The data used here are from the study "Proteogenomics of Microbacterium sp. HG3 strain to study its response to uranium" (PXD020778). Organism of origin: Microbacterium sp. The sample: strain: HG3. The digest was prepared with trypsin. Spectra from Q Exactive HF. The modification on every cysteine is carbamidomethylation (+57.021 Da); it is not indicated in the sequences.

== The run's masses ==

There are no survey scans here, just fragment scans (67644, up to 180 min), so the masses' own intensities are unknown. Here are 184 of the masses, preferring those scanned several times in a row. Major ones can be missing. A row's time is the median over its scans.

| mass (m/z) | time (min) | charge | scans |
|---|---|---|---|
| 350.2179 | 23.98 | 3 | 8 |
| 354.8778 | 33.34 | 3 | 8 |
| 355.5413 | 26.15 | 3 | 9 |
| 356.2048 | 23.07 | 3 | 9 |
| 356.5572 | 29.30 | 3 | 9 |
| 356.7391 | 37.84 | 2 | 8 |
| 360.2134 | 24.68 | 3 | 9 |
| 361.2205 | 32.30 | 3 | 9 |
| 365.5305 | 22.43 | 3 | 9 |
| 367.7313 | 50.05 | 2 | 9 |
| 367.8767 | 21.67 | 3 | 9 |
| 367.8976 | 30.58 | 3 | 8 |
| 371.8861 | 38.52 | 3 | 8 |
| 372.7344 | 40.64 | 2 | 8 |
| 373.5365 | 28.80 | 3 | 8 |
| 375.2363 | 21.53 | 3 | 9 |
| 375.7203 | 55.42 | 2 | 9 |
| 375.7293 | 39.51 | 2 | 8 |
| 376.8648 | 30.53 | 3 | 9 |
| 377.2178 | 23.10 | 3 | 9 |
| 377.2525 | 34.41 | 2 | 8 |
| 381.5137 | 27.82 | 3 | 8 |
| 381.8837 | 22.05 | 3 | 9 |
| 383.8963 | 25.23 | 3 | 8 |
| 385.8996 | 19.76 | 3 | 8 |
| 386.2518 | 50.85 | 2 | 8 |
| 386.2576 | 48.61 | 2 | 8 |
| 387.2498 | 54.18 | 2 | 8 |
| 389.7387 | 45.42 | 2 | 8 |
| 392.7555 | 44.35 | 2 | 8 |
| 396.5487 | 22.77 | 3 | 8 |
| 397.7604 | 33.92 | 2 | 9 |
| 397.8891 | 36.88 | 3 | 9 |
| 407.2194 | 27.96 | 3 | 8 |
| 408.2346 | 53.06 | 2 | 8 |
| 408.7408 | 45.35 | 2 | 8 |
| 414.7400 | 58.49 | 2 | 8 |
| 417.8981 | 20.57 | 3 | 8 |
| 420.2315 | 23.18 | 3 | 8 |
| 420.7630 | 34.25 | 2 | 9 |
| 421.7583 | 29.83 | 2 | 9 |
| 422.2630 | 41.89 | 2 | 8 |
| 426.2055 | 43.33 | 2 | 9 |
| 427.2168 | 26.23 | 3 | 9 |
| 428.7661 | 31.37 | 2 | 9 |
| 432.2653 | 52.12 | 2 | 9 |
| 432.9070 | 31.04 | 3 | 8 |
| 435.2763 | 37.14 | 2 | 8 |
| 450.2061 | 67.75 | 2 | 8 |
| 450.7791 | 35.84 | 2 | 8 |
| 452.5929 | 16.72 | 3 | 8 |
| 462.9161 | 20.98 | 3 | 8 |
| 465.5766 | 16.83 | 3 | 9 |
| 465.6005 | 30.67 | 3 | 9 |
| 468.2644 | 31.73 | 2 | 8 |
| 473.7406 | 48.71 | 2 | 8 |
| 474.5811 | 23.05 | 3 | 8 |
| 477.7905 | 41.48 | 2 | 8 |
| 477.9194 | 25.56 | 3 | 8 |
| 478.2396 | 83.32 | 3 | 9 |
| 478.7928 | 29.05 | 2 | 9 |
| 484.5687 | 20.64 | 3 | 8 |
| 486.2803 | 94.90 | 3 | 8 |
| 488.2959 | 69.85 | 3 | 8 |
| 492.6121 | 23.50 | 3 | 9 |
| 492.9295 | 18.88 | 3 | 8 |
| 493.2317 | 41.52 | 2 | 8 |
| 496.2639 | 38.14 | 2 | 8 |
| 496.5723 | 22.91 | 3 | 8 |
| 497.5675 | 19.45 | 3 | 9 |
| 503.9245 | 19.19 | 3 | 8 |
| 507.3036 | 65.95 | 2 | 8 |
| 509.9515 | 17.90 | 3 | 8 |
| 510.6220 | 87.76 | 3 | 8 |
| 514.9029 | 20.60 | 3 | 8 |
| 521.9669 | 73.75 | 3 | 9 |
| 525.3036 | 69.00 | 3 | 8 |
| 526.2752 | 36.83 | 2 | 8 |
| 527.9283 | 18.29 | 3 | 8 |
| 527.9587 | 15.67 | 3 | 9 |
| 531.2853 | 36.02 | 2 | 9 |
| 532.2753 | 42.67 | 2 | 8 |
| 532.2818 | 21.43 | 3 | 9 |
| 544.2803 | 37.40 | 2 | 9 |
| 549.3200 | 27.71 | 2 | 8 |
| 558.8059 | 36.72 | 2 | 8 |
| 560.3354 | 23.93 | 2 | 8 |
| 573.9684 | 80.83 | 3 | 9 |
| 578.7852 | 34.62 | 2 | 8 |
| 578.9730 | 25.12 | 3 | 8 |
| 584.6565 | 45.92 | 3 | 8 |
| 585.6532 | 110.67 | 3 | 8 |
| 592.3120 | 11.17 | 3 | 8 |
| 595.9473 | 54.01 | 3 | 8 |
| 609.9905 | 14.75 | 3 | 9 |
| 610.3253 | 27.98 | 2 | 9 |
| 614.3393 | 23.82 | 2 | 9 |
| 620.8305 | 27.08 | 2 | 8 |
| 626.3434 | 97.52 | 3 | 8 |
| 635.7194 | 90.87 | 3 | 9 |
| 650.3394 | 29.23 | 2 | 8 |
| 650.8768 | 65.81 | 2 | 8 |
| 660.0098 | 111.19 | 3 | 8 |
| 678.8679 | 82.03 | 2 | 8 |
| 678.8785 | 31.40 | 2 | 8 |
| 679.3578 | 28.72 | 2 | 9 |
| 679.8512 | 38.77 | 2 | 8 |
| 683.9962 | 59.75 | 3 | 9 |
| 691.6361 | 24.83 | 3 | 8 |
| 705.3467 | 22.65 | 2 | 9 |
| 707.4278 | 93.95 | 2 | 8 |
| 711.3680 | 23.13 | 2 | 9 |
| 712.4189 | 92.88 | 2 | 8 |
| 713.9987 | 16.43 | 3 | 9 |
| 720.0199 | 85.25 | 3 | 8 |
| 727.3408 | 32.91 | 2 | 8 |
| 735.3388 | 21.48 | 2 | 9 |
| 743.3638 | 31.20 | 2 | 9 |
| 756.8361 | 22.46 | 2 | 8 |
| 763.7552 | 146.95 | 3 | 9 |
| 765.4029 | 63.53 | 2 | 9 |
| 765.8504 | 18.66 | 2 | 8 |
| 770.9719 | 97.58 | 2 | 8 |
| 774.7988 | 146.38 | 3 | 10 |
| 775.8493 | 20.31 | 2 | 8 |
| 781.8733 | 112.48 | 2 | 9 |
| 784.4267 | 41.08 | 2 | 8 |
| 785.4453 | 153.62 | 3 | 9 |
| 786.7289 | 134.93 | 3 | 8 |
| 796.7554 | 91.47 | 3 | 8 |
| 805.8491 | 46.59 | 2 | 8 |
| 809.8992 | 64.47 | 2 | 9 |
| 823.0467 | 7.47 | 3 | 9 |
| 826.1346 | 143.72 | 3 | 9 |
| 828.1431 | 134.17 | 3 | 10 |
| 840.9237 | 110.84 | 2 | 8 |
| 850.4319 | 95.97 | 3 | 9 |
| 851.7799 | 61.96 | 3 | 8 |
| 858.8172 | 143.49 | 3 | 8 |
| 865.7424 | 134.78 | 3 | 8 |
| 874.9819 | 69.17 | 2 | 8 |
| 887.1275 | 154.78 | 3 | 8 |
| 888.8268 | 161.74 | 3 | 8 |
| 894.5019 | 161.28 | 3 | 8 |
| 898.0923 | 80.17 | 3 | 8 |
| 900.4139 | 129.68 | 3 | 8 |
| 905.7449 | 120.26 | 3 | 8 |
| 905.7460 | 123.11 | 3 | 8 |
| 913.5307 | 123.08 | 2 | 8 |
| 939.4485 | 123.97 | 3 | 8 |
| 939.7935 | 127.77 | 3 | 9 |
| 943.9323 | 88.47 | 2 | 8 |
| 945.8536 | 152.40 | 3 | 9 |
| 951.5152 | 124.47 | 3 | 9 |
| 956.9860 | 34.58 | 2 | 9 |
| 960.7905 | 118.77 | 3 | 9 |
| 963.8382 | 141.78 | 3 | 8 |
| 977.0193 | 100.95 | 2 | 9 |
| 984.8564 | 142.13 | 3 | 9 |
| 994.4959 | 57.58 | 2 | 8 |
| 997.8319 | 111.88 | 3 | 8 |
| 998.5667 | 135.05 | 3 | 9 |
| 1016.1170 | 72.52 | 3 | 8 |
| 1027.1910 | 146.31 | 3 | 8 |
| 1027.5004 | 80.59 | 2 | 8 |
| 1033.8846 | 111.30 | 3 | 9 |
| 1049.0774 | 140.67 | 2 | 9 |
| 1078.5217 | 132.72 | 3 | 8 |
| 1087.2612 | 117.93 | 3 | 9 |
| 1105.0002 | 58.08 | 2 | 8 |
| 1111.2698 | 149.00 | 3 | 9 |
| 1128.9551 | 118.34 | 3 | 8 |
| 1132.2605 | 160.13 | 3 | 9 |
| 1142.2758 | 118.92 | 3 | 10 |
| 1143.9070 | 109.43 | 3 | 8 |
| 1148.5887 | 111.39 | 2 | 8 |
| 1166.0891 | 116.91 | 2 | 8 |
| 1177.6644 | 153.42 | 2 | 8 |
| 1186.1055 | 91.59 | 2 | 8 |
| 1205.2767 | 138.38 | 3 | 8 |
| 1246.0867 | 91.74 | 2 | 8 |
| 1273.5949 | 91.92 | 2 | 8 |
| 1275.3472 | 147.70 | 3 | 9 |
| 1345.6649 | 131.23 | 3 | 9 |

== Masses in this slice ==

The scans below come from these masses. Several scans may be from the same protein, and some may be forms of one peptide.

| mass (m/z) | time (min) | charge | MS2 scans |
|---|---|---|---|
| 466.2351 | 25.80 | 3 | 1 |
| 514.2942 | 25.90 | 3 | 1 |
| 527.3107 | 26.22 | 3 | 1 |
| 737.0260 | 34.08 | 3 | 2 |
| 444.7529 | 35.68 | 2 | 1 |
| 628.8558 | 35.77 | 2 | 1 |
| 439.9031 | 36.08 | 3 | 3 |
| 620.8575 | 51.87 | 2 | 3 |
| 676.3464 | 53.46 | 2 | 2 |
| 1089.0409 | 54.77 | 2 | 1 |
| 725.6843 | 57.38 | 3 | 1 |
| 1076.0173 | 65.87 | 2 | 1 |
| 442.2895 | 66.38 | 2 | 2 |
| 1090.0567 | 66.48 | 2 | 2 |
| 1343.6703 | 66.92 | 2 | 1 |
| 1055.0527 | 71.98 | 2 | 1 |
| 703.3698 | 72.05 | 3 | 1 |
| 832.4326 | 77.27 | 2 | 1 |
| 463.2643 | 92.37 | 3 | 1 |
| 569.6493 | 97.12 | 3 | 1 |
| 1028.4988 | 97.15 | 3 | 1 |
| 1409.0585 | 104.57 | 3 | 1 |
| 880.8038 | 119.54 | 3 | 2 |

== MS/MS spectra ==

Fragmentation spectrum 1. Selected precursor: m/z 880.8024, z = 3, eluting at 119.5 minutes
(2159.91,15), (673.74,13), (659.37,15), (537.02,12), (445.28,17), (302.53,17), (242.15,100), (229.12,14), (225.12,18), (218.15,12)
Assignment: IQLNDDEVSRLTGQLDAIVDNIAK (prob. 0.60); something unlisted (prob. 0.40)
Peak identities:
b2 242.15
b2-NH3 225.12
y4 445.28
y6 659.37
int(EV) 229.12
y2 218.15

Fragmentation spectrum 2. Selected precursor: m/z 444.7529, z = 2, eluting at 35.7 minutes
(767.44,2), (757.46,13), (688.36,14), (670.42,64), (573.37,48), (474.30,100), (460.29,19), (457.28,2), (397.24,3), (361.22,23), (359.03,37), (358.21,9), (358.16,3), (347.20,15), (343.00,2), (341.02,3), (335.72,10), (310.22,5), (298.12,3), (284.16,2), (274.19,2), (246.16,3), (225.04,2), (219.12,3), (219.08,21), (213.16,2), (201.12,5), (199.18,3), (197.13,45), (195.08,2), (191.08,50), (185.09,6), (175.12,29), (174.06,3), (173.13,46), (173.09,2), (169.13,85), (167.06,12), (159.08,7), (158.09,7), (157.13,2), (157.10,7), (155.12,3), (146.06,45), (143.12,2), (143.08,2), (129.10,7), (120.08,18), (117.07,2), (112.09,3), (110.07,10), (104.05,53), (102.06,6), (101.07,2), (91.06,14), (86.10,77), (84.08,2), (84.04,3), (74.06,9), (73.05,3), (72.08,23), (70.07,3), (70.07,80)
Assignment: MSPVLSVR (prob. 0.99)
Peak identities:
y4 474.30
int(PV-CO) 169.13
immonium P 70.07
immonium L/I 86.10
y6 670.42
immonium M 104.05
a2 191.08
y5 573.37
int(LS-CO) 173.13
int(PV) 197.13
y1 175.12
immonium V 72.08
y3 361.22
b2 219.08
y7 757.46
y6(2+) 335.72
y1-NH3 158.09
int(SP-CO) 157.10
int(SP) 185.09
int(LS) 201.12
int(PVL) 310.22
int(SPVL) 397.24
b3-H2O 298.12
immonium R-NH3 112.09
y4-NH3 457.28
y2 274.19
int(SPV) 284.16
int(VL) 213.16

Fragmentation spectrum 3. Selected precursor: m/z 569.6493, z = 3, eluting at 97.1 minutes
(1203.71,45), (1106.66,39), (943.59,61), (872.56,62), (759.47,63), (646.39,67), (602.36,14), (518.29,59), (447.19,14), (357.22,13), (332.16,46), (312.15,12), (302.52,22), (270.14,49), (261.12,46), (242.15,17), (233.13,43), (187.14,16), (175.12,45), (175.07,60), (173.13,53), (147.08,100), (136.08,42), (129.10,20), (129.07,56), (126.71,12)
Assignment: SSITDPYALLKELTR (prob. 0.99)
Peak identities:
a2 147.08
y5 646.39
y6 759.47
y7 872.56
y8 943.59
b2 175.07
y4 518.29
b3-H2O 270.14
int(PYA) 332.16
int(PY) 261.12
y1 175.12
y10 1203.71
int(PY-CO) 233.13
immonium Y 136.08
y9 1106.66
y10(2+) 602.36
int(DPYA) 447.19

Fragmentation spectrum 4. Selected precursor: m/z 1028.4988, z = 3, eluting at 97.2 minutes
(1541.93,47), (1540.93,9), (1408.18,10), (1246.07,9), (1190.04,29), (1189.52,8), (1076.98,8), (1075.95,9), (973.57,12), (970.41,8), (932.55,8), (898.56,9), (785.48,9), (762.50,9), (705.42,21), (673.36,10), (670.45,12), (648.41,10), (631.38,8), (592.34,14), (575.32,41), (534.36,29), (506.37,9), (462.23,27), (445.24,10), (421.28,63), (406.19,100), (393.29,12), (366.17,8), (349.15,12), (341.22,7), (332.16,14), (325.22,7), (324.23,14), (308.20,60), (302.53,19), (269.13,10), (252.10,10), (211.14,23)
Assignment: GNPPLLINLPDACPFADRCPIVMDACR as its M+1 isotope (prob. 0.60); something unlisted (prob. 0.40)
Peak identities:
y3 406.19
int(PPL) 308.20
b6-NH3 575.32
int(PPLLI) 534.36
b5-NH3 462.23
b7 705.42
b6 592.34
b4-NH3 349.15
b3 269.13
b3-NH3 252.10
y18(2+) 1075.95
y21(2+) 1246.07
b4 366.17
y20(2+) 1189.52
b9 932.55
int(LIN) 341.22

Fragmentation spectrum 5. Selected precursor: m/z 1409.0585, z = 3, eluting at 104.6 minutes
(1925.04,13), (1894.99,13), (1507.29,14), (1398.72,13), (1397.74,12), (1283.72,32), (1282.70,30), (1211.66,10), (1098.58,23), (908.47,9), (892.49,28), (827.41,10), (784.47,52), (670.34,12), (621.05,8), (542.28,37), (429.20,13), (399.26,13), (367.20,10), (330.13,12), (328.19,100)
Assignment: IVDVDPSTVAVDGPVYDRPVAYPTWIDALQADAAEKLPR as its M+2 isotope (prob. 0.60); something unlisted (prob. 0.40)
Peak identities:
b3 328.19
y7 784.47
b5 542.28
y12 1282.70
y10 1098.58
y17 1894.99
y13 1397.74
int(DVD) 330.13
b8 827.41
y11 1211.66
b9-H2O 908.47

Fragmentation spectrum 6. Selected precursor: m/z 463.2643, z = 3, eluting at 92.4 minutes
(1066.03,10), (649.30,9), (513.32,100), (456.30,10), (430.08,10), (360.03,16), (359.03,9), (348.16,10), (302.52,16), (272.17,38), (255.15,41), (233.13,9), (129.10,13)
Assignment: MPYSIGLLGAIPR (prob. 0.90)
Peak identities:
y5 513.32
y2-NH3 255.15
y2 272.17
int(PYS) 348.16
y4 456.30
b6 649.30

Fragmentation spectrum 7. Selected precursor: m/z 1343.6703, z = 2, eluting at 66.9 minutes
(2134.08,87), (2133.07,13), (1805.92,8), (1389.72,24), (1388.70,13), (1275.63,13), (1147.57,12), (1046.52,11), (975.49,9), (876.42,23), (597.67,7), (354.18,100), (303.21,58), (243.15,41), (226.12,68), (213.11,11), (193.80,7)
Assignment: (+42.01)-SAPQQPGSSTTTIIQTAVNENTDKR (prob. 0.90)
Peak identities:
int(PQQ) 354.18
y2 303.21
y7 876.42
y20 2133.07
y12 1388.70
y11 1275.63
y10 1147.57
y9 1046.52
y8 975.49

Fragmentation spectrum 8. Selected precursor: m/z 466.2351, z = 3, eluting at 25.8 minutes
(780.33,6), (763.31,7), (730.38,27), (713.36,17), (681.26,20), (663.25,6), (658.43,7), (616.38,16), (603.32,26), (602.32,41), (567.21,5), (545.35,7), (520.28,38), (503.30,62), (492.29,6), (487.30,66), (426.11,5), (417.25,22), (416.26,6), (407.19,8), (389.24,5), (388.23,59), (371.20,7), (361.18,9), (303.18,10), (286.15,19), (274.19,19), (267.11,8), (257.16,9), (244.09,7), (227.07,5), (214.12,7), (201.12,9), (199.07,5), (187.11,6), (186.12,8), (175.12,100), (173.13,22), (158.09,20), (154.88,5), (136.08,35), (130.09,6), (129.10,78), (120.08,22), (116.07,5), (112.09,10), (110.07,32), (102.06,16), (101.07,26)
Assignment: KYDLM(+15.99)QDVNVR (prob. 0.99)
Peak identities:
y1 175.12
y4 487.30
y3 388.23
y5 602.32
b4 520.28
immonium Y 136.08
y6 730.38
immonium Q 101.07
b5-CH4SO 603.32
y1-NH3 158.09
y2 274.19
y6-NH3 713.36
immonium R-NH3 112.09
y2-NH3 257.16
b3 407.19
int(VN-CO) 186.12
int(VN) 214.12
int(QD) 244.09
y3-NH3 371.20
Likely interfering peptide: EHNDANVISIGAR (3+, m/z 465.90): b2 267.11, y3 303.18, y4 416.26, y5 503.30, y6 616.38, b6 681.26, b7 780.33

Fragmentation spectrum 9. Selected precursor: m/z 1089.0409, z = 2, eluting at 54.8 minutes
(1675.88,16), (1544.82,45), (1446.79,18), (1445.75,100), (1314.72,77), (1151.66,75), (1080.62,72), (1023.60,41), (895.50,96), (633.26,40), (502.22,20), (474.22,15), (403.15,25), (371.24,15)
Assignment: TADDVMVMYAGKPVEQAPVR (prob. 0.99)
Peak identities:
y13 1445.75
y8 895.50
y12 1314.72
y11 1151.66
y10 1080.62
y14 1544.82
y9 1023.60
b6 633.26
b4 403.15
b5 502.22
y15 1675.88
y3 371.24
a5 474.22

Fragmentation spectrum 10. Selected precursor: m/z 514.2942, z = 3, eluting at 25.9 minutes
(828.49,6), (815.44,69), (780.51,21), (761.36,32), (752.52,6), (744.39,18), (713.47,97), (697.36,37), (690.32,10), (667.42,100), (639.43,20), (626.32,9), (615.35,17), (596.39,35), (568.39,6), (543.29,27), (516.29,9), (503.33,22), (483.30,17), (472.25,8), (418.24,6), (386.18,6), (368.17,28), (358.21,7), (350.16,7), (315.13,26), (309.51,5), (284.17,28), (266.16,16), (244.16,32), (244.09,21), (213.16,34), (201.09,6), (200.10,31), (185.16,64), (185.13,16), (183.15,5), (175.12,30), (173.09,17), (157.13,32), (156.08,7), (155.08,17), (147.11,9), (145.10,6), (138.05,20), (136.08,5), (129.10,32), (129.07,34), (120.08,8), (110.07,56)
Assignment: QRVVIAIAM(+15.99)ANNPK (prob. 0.99)
Peak identities:
b6 667.42
y7-CH4SO 697.36
b5 596.39
y2 244.16
y7 761.36
y1-H2O 129.10
y5 543.29
b7 780.51
a6 639.43
b4 483.30
y6 690.32
y1 147.11
y4 472.25
y3 358.21
a5 568.39
a7 752.52

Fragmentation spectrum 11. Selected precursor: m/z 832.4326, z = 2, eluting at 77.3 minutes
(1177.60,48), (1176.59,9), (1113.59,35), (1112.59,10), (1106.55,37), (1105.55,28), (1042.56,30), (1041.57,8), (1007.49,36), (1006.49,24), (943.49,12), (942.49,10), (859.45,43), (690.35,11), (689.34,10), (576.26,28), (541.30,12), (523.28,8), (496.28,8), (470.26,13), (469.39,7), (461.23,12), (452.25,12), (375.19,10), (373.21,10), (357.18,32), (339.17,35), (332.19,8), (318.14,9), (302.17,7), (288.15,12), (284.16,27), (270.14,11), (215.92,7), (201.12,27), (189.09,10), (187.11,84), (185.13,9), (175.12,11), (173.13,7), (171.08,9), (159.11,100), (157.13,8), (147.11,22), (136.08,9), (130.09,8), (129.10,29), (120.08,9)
Assignment: SVTSLAVM(+15.99)GLLDENAK (prob. 0.99)
Peak identities:
a2 159.11
b2 187.11
y8 859.45
y10 M+1 1106.55
b4-H2O 357.18
y1-H2O 129.10
y5 576.26
y10 1105.55
int(TSL-H2O) 284.16
y2-NH3 201.12
y9 1006.49
y1 147.11
b5-H2O 470.26
b6-H2O 541.30
b3 288.15
y4 461.23
b3-H2O 270.14
b4 375.19
y11-CH4SO 1112.59
int(TS) 189.09
int(TSLA) 373.21
y9-CH4SO 942.49
y6 689.34
y11 1176.59
int(TS-H2O) 171.08
int(LA) 185.13
y3 332.19
y1-NH3 130.09
int(LA-CO) 157.13
int(TSL) 302.17

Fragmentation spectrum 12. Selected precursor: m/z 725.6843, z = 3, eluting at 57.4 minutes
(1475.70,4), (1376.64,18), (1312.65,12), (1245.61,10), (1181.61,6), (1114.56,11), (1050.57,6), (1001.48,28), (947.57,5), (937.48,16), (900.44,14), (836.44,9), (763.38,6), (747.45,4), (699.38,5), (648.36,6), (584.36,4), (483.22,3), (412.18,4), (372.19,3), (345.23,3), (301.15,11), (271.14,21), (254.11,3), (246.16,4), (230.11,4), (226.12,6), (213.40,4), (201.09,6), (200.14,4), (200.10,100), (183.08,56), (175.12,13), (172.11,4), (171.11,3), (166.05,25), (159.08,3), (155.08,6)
Assignment: AQAETGAAVMMITHDM(+15.99)GVVAR (prob. 0.99)
Peak identities:
b2 200.10
b2-NH3 183.08
y9 1001.48
b3 271.14
y12 1376.64
y9-CH4SO 937.48
y8 900.44
y1 175.12
y12-CH4SO 1312.65
int(TGAA) 301.15
y10 1114.56
y11 1245.61
y8-CH4SO 836.44
y11-CH4SO 1181.61
y10-CH4SO 1050.57
y6 648.36
y7 763.38
int(AE) 201.09
y7-CH4SO 699.38
int(TGA) 230.11
y13 1475.70
y6-CH4SO 584.36
a2 172.11
y2 246.16
int(TG) 159.08
y3 345.23
b3-NH3 254.11
b5-H2O 483.22
int(AV) 171.11

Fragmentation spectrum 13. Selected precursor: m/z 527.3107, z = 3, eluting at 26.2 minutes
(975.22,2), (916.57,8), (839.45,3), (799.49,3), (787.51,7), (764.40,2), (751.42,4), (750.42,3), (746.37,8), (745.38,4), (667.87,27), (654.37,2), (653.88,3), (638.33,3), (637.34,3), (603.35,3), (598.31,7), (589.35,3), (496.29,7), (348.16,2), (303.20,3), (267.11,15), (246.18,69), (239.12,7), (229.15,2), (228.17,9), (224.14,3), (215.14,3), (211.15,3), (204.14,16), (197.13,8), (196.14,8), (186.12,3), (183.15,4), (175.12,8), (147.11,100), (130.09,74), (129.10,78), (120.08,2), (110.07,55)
Assignment: LPREERPITLEVK (prob. 0.99)
Peak identities:
y1 147.11
y1-H2O 129.10
y1-NH3 130.09
y2 246.18
b11(2+) 667.87
y2-H2O 228.17
int(IT-H2O) 197.13
b3-H2O(2+) 175.12
b4 496.29
a2 183.15
y5 589.35
int(IT) 215.14
b2 211.15
y7 799.49
b10(2+) 603.35
y2-NH3 229.15
b6-NH3 764.40

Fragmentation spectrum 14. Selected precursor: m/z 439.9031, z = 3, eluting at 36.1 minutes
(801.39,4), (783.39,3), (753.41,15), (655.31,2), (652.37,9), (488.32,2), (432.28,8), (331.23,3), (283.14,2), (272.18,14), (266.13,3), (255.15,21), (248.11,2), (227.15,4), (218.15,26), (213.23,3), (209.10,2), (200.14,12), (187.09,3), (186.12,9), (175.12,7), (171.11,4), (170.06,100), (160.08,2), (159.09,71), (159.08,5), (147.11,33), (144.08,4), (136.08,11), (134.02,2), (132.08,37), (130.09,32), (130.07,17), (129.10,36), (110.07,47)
Assignment: WLGAHTGYTLAK (prob. 0.99)
Peak identities:
immonium W 159.09
immonium H 110.07
y1-H2O 129.10
y1 147.11
y1-NH3 130.09
y2 218.15
y7 753.41
a2 272.18
immonium Y 136.08
y6 652.37
y4 432.28
int(TG) 159.08
int(LG) 171.11
y3 331.23
int(GAH) 266.13
b5(2+) 283.14
int(AH) 209.10

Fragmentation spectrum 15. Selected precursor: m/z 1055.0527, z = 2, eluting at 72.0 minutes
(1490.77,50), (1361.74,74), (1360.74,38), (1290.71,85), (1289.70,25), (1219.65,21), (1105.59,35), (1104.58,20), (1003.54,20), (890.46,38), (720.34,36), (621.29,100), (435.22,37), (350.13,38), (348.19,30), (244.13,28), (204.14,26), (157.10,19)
Assignment: GVSFDLEAGKTLGIVGESGSGK as its M+1 isotope (prob. 0.99)
Peak identities:
y7 621.29
y14 M+1 1290.71
y15 M+1 1361.74
int(SFD) 350.13
y15 1360.74
y10 890.46
y5 435.22
y8 720.34
y12 M+1 1105.59
y4 348.19
b3 244.13
y2 204.14
y14 1289.70
y12 1104.58
y11 1003.54
b2 157.10

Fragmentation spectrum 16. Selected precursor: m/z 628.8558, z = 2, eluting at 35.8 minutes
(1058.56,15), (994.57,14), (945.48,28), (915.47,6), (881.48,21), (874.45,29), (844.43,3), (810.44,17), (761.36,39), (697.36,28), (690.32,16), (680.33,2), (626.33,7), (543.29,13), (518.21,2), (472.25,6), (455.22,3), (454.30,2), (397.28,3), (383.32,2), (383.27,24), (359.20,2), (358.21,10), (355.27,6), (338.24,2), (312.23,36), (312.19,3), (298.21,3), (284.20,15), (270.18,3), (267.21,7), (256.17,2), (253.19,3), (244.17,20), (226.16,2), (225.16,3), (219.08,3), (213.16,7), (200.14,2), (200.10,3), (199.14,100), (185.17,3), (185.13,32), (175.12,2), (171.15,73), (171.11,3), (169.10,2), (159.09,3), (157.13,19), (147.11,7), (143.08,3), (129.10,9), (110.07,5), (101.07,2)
Relative to scan 10, the neutral mass is about 284.16 Da lighter. Shared peaks include that scan's y1, y2, y3, y4, y5, y6 and y7. Moved by the same mass: scan 10's b4 to 199.14 (b2 here), b5 to 312.23 (b3 here), b6 to 383.27 (b4 here).
Assignment: VVIAIAM(+15.99)ANNPK (prob. 0.99)
Peak identities:
b2 199.14
a2 171.15
y7 761.36
b3 312.23
int(IA) 185.13
y8 874.45
y9 945.48
y7-CH4SO 697.36
b4 383.27
y9-CH4SO 881.48
y2 244.17
int(IA-CO) 157.13
y8-CH4SO 810.44
y6 690.32
int(VIA) 284.20
y10 1058.56
y10-CH4SO 994.57
y5 543.29
y3 358.21
y1-H2O 129.10
int(VI) 213.16
y1 147.11
y6-CH4SO 626.33
y4 472.25
a4 355.27
int(IAI) 298.21
int(VIAI) 397.28
int(AM(+15.99)) 219.08
int(VI-CO) 185.17
y4-NH3 455.22
y2-H2O 226.16
int(AIA) 256.17

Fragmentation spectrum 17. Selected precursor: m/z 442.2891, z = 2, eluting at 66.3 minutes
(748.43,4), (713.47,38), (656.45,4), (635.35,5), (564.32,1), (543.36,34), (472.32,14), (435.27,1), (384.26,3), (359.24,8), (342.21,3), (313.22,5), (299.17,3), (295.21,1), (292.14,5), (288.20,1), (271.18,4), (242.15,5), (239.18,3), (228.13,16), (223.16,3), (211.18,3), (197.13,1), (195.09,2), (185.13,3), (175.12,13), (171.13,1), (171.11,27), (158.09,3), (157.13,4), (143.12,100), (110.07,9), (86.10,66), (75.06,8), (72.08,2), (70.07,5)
Assignment: GIGLAIALR (prob. 0.98)
Peak identities:
a2 143.12
immonium L/I 86.10
y7 713.47
y5 543.36
b2 171.11
b3 228.13
y4 472.32
y1 175.12
y3 359.24
int(GLA) 242.15
y6 656.45
int(LA-CO) 157.13
y2-NH3 271.18
y1-NH3 158.09
y3-NH3 342.21
int(LA) 185.13
y2 288.20
Likely interfering peptide: LGDPGHIAELFR (3+, m/z 442.24): y3 435.27, y4 564.32, y5 635.35, y6 748.43

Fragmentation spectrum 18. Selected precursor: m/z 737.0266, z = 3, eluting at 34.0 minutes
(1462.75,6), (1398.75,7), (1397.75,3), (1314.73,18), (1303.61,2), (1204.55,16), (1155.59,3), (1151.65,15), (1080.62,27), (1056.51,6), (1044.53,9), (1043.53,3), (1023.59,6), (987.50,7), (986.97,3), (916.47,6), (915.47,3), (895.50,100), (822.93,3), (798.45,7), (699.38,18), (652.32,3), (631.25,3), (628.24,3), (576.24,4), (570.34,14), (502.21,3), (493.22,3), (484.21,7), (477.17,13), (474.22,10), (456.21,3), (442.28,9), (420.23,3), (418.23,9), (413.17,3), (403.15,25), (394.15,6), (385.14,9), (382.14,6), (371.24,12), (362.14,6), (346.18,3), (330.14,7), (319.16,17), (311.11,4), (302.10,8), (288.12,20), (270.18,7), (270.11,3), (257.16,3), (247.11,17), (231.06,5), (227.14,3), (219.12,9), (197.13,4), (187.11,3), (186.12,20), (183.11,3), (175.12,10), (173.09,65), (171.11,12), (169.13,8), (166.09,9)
Compared with scan 9, the neutral mass is about 31.99 Da heavier. Shared peaks include scan 9's b4, b5, y3, y8, y9, y10, y11 and y12.
Assignment: TADDVM(+15.99)VM(+15.99)YAGKPVEQAPVR (prob. 0.99)
Peak identities:
y8 895.50
b2 173.09
y10 1080.62
b4 403.15
y3(2+) 186.12
b3 288.12
y6 699.38
y12 1314.73
int(VM(+15.99)) 247.11
y11 1151.65
y5 570.34
int(DDVM(+15.99)) 477.17
y3 371.24
y1 175.12
a5 474.22
int(VM(+15.99)-CO) 219.12
b4-H2O 385.14
y4 442.28
int(ADD) 302.10
int(PV-CO) 169.13
y7 798.45
b5-H2O 484.21
int(M(+15.99)VM(+15.99)) 394.15
y9 1023.59
int(M(+15.99)YA) 382.14
int(DVM(+15.99)) 362.14
int(DD) 231.06
int(M(+15.99)Y) 311.11
int(PV) 197.13
y13-CH4SO 1397.75
y2-NH3 257.16
b6-H2O 631.25
b5 502.21
b3-H2O 270.11
int(VM(+15.99)V) 346.18
int(YAGK) 420.23
int(VM(+15.99)VM(+15.99)) 493.22
Likely interfering peptide: GIVCGAHNFVVGDK (2+, m/z 736.87): b2 171.11, b3 270.18, y3 319.16, y4 418.23, y8 915.47, y10 1043.53

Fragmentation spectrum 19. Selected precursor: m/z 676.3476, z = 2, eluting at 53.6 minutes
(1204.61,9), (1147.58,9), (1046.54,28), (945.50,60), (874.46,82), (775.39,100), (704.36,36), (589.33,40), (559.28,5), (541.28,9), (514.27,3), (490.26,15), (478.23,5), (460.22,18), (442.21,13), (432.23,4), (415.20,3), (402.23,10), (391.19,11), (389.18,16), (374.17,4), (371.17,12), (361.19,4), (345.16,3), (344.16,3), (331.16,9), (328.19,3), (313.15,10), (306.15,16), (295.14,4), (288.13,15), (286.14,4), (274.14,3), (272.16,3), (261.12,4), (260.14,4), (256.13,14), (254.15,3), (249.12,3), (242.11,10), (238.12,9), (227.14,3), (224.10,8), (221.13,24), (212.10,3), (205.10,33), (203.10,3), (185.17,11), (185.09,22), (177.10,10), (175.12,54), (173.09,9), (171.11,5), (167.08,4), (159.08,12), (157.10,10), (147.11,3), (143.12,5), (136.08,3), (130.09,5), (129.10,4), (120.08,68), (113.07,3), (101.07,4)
Assignment: FGTTAVADVVTDR (prob. 0.99)
Peak identities:
y7 775.39
y8 874.46
immonium F 120.08
y9 945.50
y1 175.12
y5 589.33
y6 704.36
b2 205.10
y10 1046.54
int(TT-H2O) 185.09
b5-H2O 460.22
b3 306.15
b4-H2O 389.18
b3-H2O 288.13
y4 490.26
int(TTA-H2O) 256.13
int(GT) 159.08
y3 391.19
a2 177.10
y12 1204.61
int(TA) 173.09
y11 1147.58
int(GTTA) 331.16
int(AV) 171.11
b6-H2O 559.28
b5 478.23
int(AV-CO) 143.12
y3-NH3 374.17
int(VAD) 286.14
int(TT) 203.10
int(TTA) 274.14
int(TAV) 272.16
int(TAV-H2O) 254.15

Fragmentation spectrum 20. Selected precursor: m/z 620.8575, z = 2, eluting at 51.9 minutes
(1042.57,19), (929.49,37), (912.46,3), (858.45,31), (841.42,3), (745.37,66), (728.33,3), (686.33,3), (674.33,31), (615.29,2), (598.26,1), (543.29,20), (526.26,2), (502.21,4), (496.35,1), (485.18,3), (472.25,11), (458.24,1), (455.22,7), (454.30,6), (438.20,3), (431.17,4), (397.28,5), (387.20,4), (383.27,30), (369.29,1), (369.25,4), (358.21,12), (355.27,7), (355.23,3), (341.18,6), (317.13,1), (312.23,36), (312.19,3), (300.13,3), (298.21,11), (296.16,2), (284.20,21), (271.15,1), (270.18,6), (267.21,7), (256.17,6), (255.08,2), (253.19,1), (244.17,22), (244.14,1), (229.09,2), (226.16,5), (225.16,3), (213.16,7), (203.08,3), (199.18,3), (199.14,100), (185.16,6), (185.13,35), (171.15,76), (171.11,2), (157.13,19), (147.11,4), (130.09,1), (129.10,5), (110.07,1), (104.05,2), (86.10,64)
Compared with scan 16, the neutral mass is about 16.00 Da lighter. The peaks in common include that scan's b2, b3, b4, y1, y2, y3, y4 and y5. Moved by the same mass: scan 16's y6 to 674.33, y7 to 745.37, y8 to 858.45, y9 to 929.49, y10 to 1042.57.
Assignment: VVIAIAMANNPK (prob. 0.99)
Peak identities:
b2 199.14
a2 171.15
y7 745.37
immonium L/I 86.10
y9 929.49
b3 312.23
int(IA) 185.13
y6 674.33
y8 858.45
b4 383.27
y2 244.17
int(VIA) 284.20
y5 543.29
y10 1042.57
int(IA-CO) 157.13
y3 358.21
y4 472.25
int(IAI) 298.21
y4-NH3 455.22
int(VI) 213.16
y3-NH3 341.18
int(VI-CO) 185.16
int(AIA) 256.17
y2-H2O 226.16
int(VIAI) 397.28
y1-H2O 129.10
int(MANN) 431.17
int(AIAM) 387.20
y1 147.11
int(IAIA) 369.25
y7-NH3 728.33
int(AM) 203.08
int(ANN) 300.13
y9-NH3 912.46
y8-NH3 841.42
y5-NH3 526.26
immonium M 104.05
int(NN) 229.09
int(MAN) 317.13
b5 496.35
y1-NH3 130.09

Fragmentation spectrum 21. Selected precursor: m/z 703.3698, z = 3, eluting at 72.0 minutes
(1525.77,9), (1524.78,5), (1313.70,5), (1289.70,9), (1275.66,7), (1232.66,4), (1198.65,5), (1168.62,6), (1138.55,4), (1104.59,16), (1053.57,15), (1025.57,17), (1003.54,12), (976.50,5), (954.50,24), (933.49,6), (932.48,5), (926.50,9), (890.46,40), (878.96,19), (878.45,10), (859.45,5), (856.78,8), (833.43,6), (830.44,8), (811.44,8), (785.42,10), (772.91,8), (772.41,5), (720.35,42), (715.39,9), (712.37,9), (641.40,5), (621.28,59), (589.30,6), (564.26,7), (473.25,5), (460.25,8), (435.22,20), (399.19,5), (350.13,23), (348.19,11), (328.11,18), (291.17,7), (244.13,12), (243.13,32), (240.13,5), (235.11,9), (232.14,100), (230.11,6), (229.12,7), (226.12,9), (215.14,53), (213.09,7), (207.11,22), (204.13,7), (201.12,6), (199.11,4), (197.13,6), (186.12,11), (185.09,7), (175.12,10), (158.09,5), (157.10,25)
Assignment: GVSFDLEAGKTLGIVGESGSGK (prob. 0.99)
Peak identities:
y7 621.28
y8 720.35
y10 890.46
b2 157.10
int(SFD) 350.13
y5 435.22
y12 1104.59
b3 244.13
y11 1003.54
y4 348.19
y2-H2O 186.12
y14 1289.70
b3-H2O 226.12
b16(2+) 772.91
y6 564.26
y2 204.13
b13 1275.66
y3 291.17
y9 833.43
y20(2+) 976.50
y18(2+) 859.45

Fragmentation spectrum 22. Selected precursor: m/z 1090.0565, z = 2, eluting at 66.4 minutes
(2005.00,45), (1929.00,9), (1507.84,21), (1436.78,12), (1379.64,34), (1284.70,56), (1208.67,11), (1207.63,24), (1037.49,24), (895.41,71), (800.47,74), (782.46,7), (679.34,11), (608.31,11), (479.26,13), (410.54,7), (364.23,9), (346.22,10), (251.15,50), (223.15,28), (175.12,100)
Assignment: HLIDEATDAAAVGDLAGLRDR (prob. 0.90)
Peak identities:
y1 175.12
y7 800.47
b8 895.41
y13 1284.70
b2 251.15
b20 2005.00
b14 1379.64
a2 223.15
b10 1037.49
b4 479.26
b6 679.34
b5 608.31
b3-H2O 346.22
b3 364.23
y7-H2O 782.46

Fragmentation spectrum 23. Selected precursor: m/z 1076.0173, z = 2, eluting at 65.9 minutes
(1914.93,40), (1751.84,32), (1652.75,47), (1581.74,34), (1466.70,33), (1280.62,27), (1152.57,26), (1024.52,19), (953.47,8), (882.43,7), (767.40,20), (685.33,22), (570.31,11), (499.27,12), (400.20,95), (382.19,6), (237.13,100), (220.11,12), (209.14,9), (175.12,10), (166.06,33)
Assignment: VHYVADWQQAADYTASVAR (prob. 0.99)
Peak identities:
b2 237.13
b3 400.20
y15 1652.75
y17 1914.93
y14 1581.74
y13 1466.70
y16 1751.84
y12 1280.62
y11 1152.57
b6 685.33
y7 767.40
y10 1024.52
b4 499.27
b5 570.31
y1 175.12
a2 209.14
y9 953.47
y8 882.43
b3-H2O 382.19

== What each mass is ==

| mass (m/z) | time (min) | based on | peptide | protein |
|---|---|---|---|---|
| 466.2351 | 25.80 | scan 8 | KYDLM(+15.99)QDVNVR | NAD(P)-dependent oxidoreductase (A0ACD4B5H1) |
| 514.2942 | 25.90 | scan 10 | QRVVIAIAM(+15.99)ANNPK | oppD |
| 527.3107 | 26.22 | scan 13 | LPREERPITLEVK | oppD |
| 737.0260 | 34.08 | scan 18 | TADDVM(+15.99)VM(+15.99)YAGKPVEQAPVR | oppD |
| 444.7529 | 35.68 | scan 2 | MSPVLSVR | oppD |
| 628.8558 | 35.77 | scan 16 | VVIAIAM(+15.99)ANNPK | oppD |
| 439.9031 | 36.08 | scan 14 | WLGAHTGYTLAK | NAD(P)-dependent oxidoreductase (A0ACD4B5H1) |
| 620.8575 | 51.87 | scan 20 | VVIAIAMANNPK | oppD |
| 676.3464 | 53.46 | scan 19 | FGTTAVADVVTDR | - |
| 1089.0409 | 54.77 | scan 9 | TADDVMVMYAGKPVEQAPVR | oppD |
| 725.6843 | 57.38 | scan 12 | AQAETGAAVMMITHDM(+15.99)GVVAR | oppD |
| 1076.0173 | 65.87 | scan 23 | VHYVADWQQAADYTASVAR | - |
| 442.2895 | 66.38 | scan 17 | GIGLAIALR | NAD(P)-dependent oxidoreductase (A0ACD4B5H1) |
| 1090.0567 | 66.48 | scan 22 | HLIDEATDAAAVGDLAGLRDR | - |
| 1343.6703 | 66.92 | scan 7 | (+42.01)-SAPQQPGSSTTTIIQTAVNENTDKR | ABC transporter permease (A0ACD4B5G1) |
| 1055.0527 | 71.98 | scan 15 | GVSFDLEAGKTLGIVGESGSGK as its M+1 isotope | oppD |
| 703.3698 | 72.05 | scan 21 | GVSFDLEAGKTLGIVGESGSGK | oppD |
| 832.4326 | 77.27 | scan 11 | SVTSLAVM(+15.99)GLLDENAK | oppD |
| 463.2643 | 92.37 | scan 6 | MPYSIGLLGAIPR | oppD |
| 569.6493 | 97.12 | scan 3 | SSITDPYALLKELTR | - |
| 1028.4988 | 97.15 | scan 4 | GNPPLLINLPDACPFADRCPIVMDACR as its M+1 isotope (uncertain) | a variant or close relative of oppD, if the peptide is right |
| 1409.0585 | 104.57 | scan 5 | IVDVDPSTVAVDGPVYDRPVAYPTWIDALQADAAEKLPR as its M+2 isotope (uncertain) | - |
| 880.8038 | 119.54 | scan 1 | IQLNDDEVSRLTGQLDAIVDNIAK (uncertain) | - |

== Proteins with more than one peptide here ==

- Scans 2, 6, 9, 10, 11, 12, 13, 15, 16, 18, 20 and 21: 9 peptides of Oligopeptide ABC transporter ATP-binding protein OppF (oppD, A0A4Y4B348, Microbacterium maritypicum). These scans cover residues 1-8, 26-63, 160-173, 199-239, 247-259 and 351-363 of its 642 residues. Scan 4 may belong here too.
- Scans 8, 14 and 17: 3 peptides of NAD(P)-dependent oxidoreductase (NMQ05_16205, A0ACD4B5H1, Microbacterium maritypicum). These scans cover residues 16-24, 112-122 and 156-167 of its 276 residues.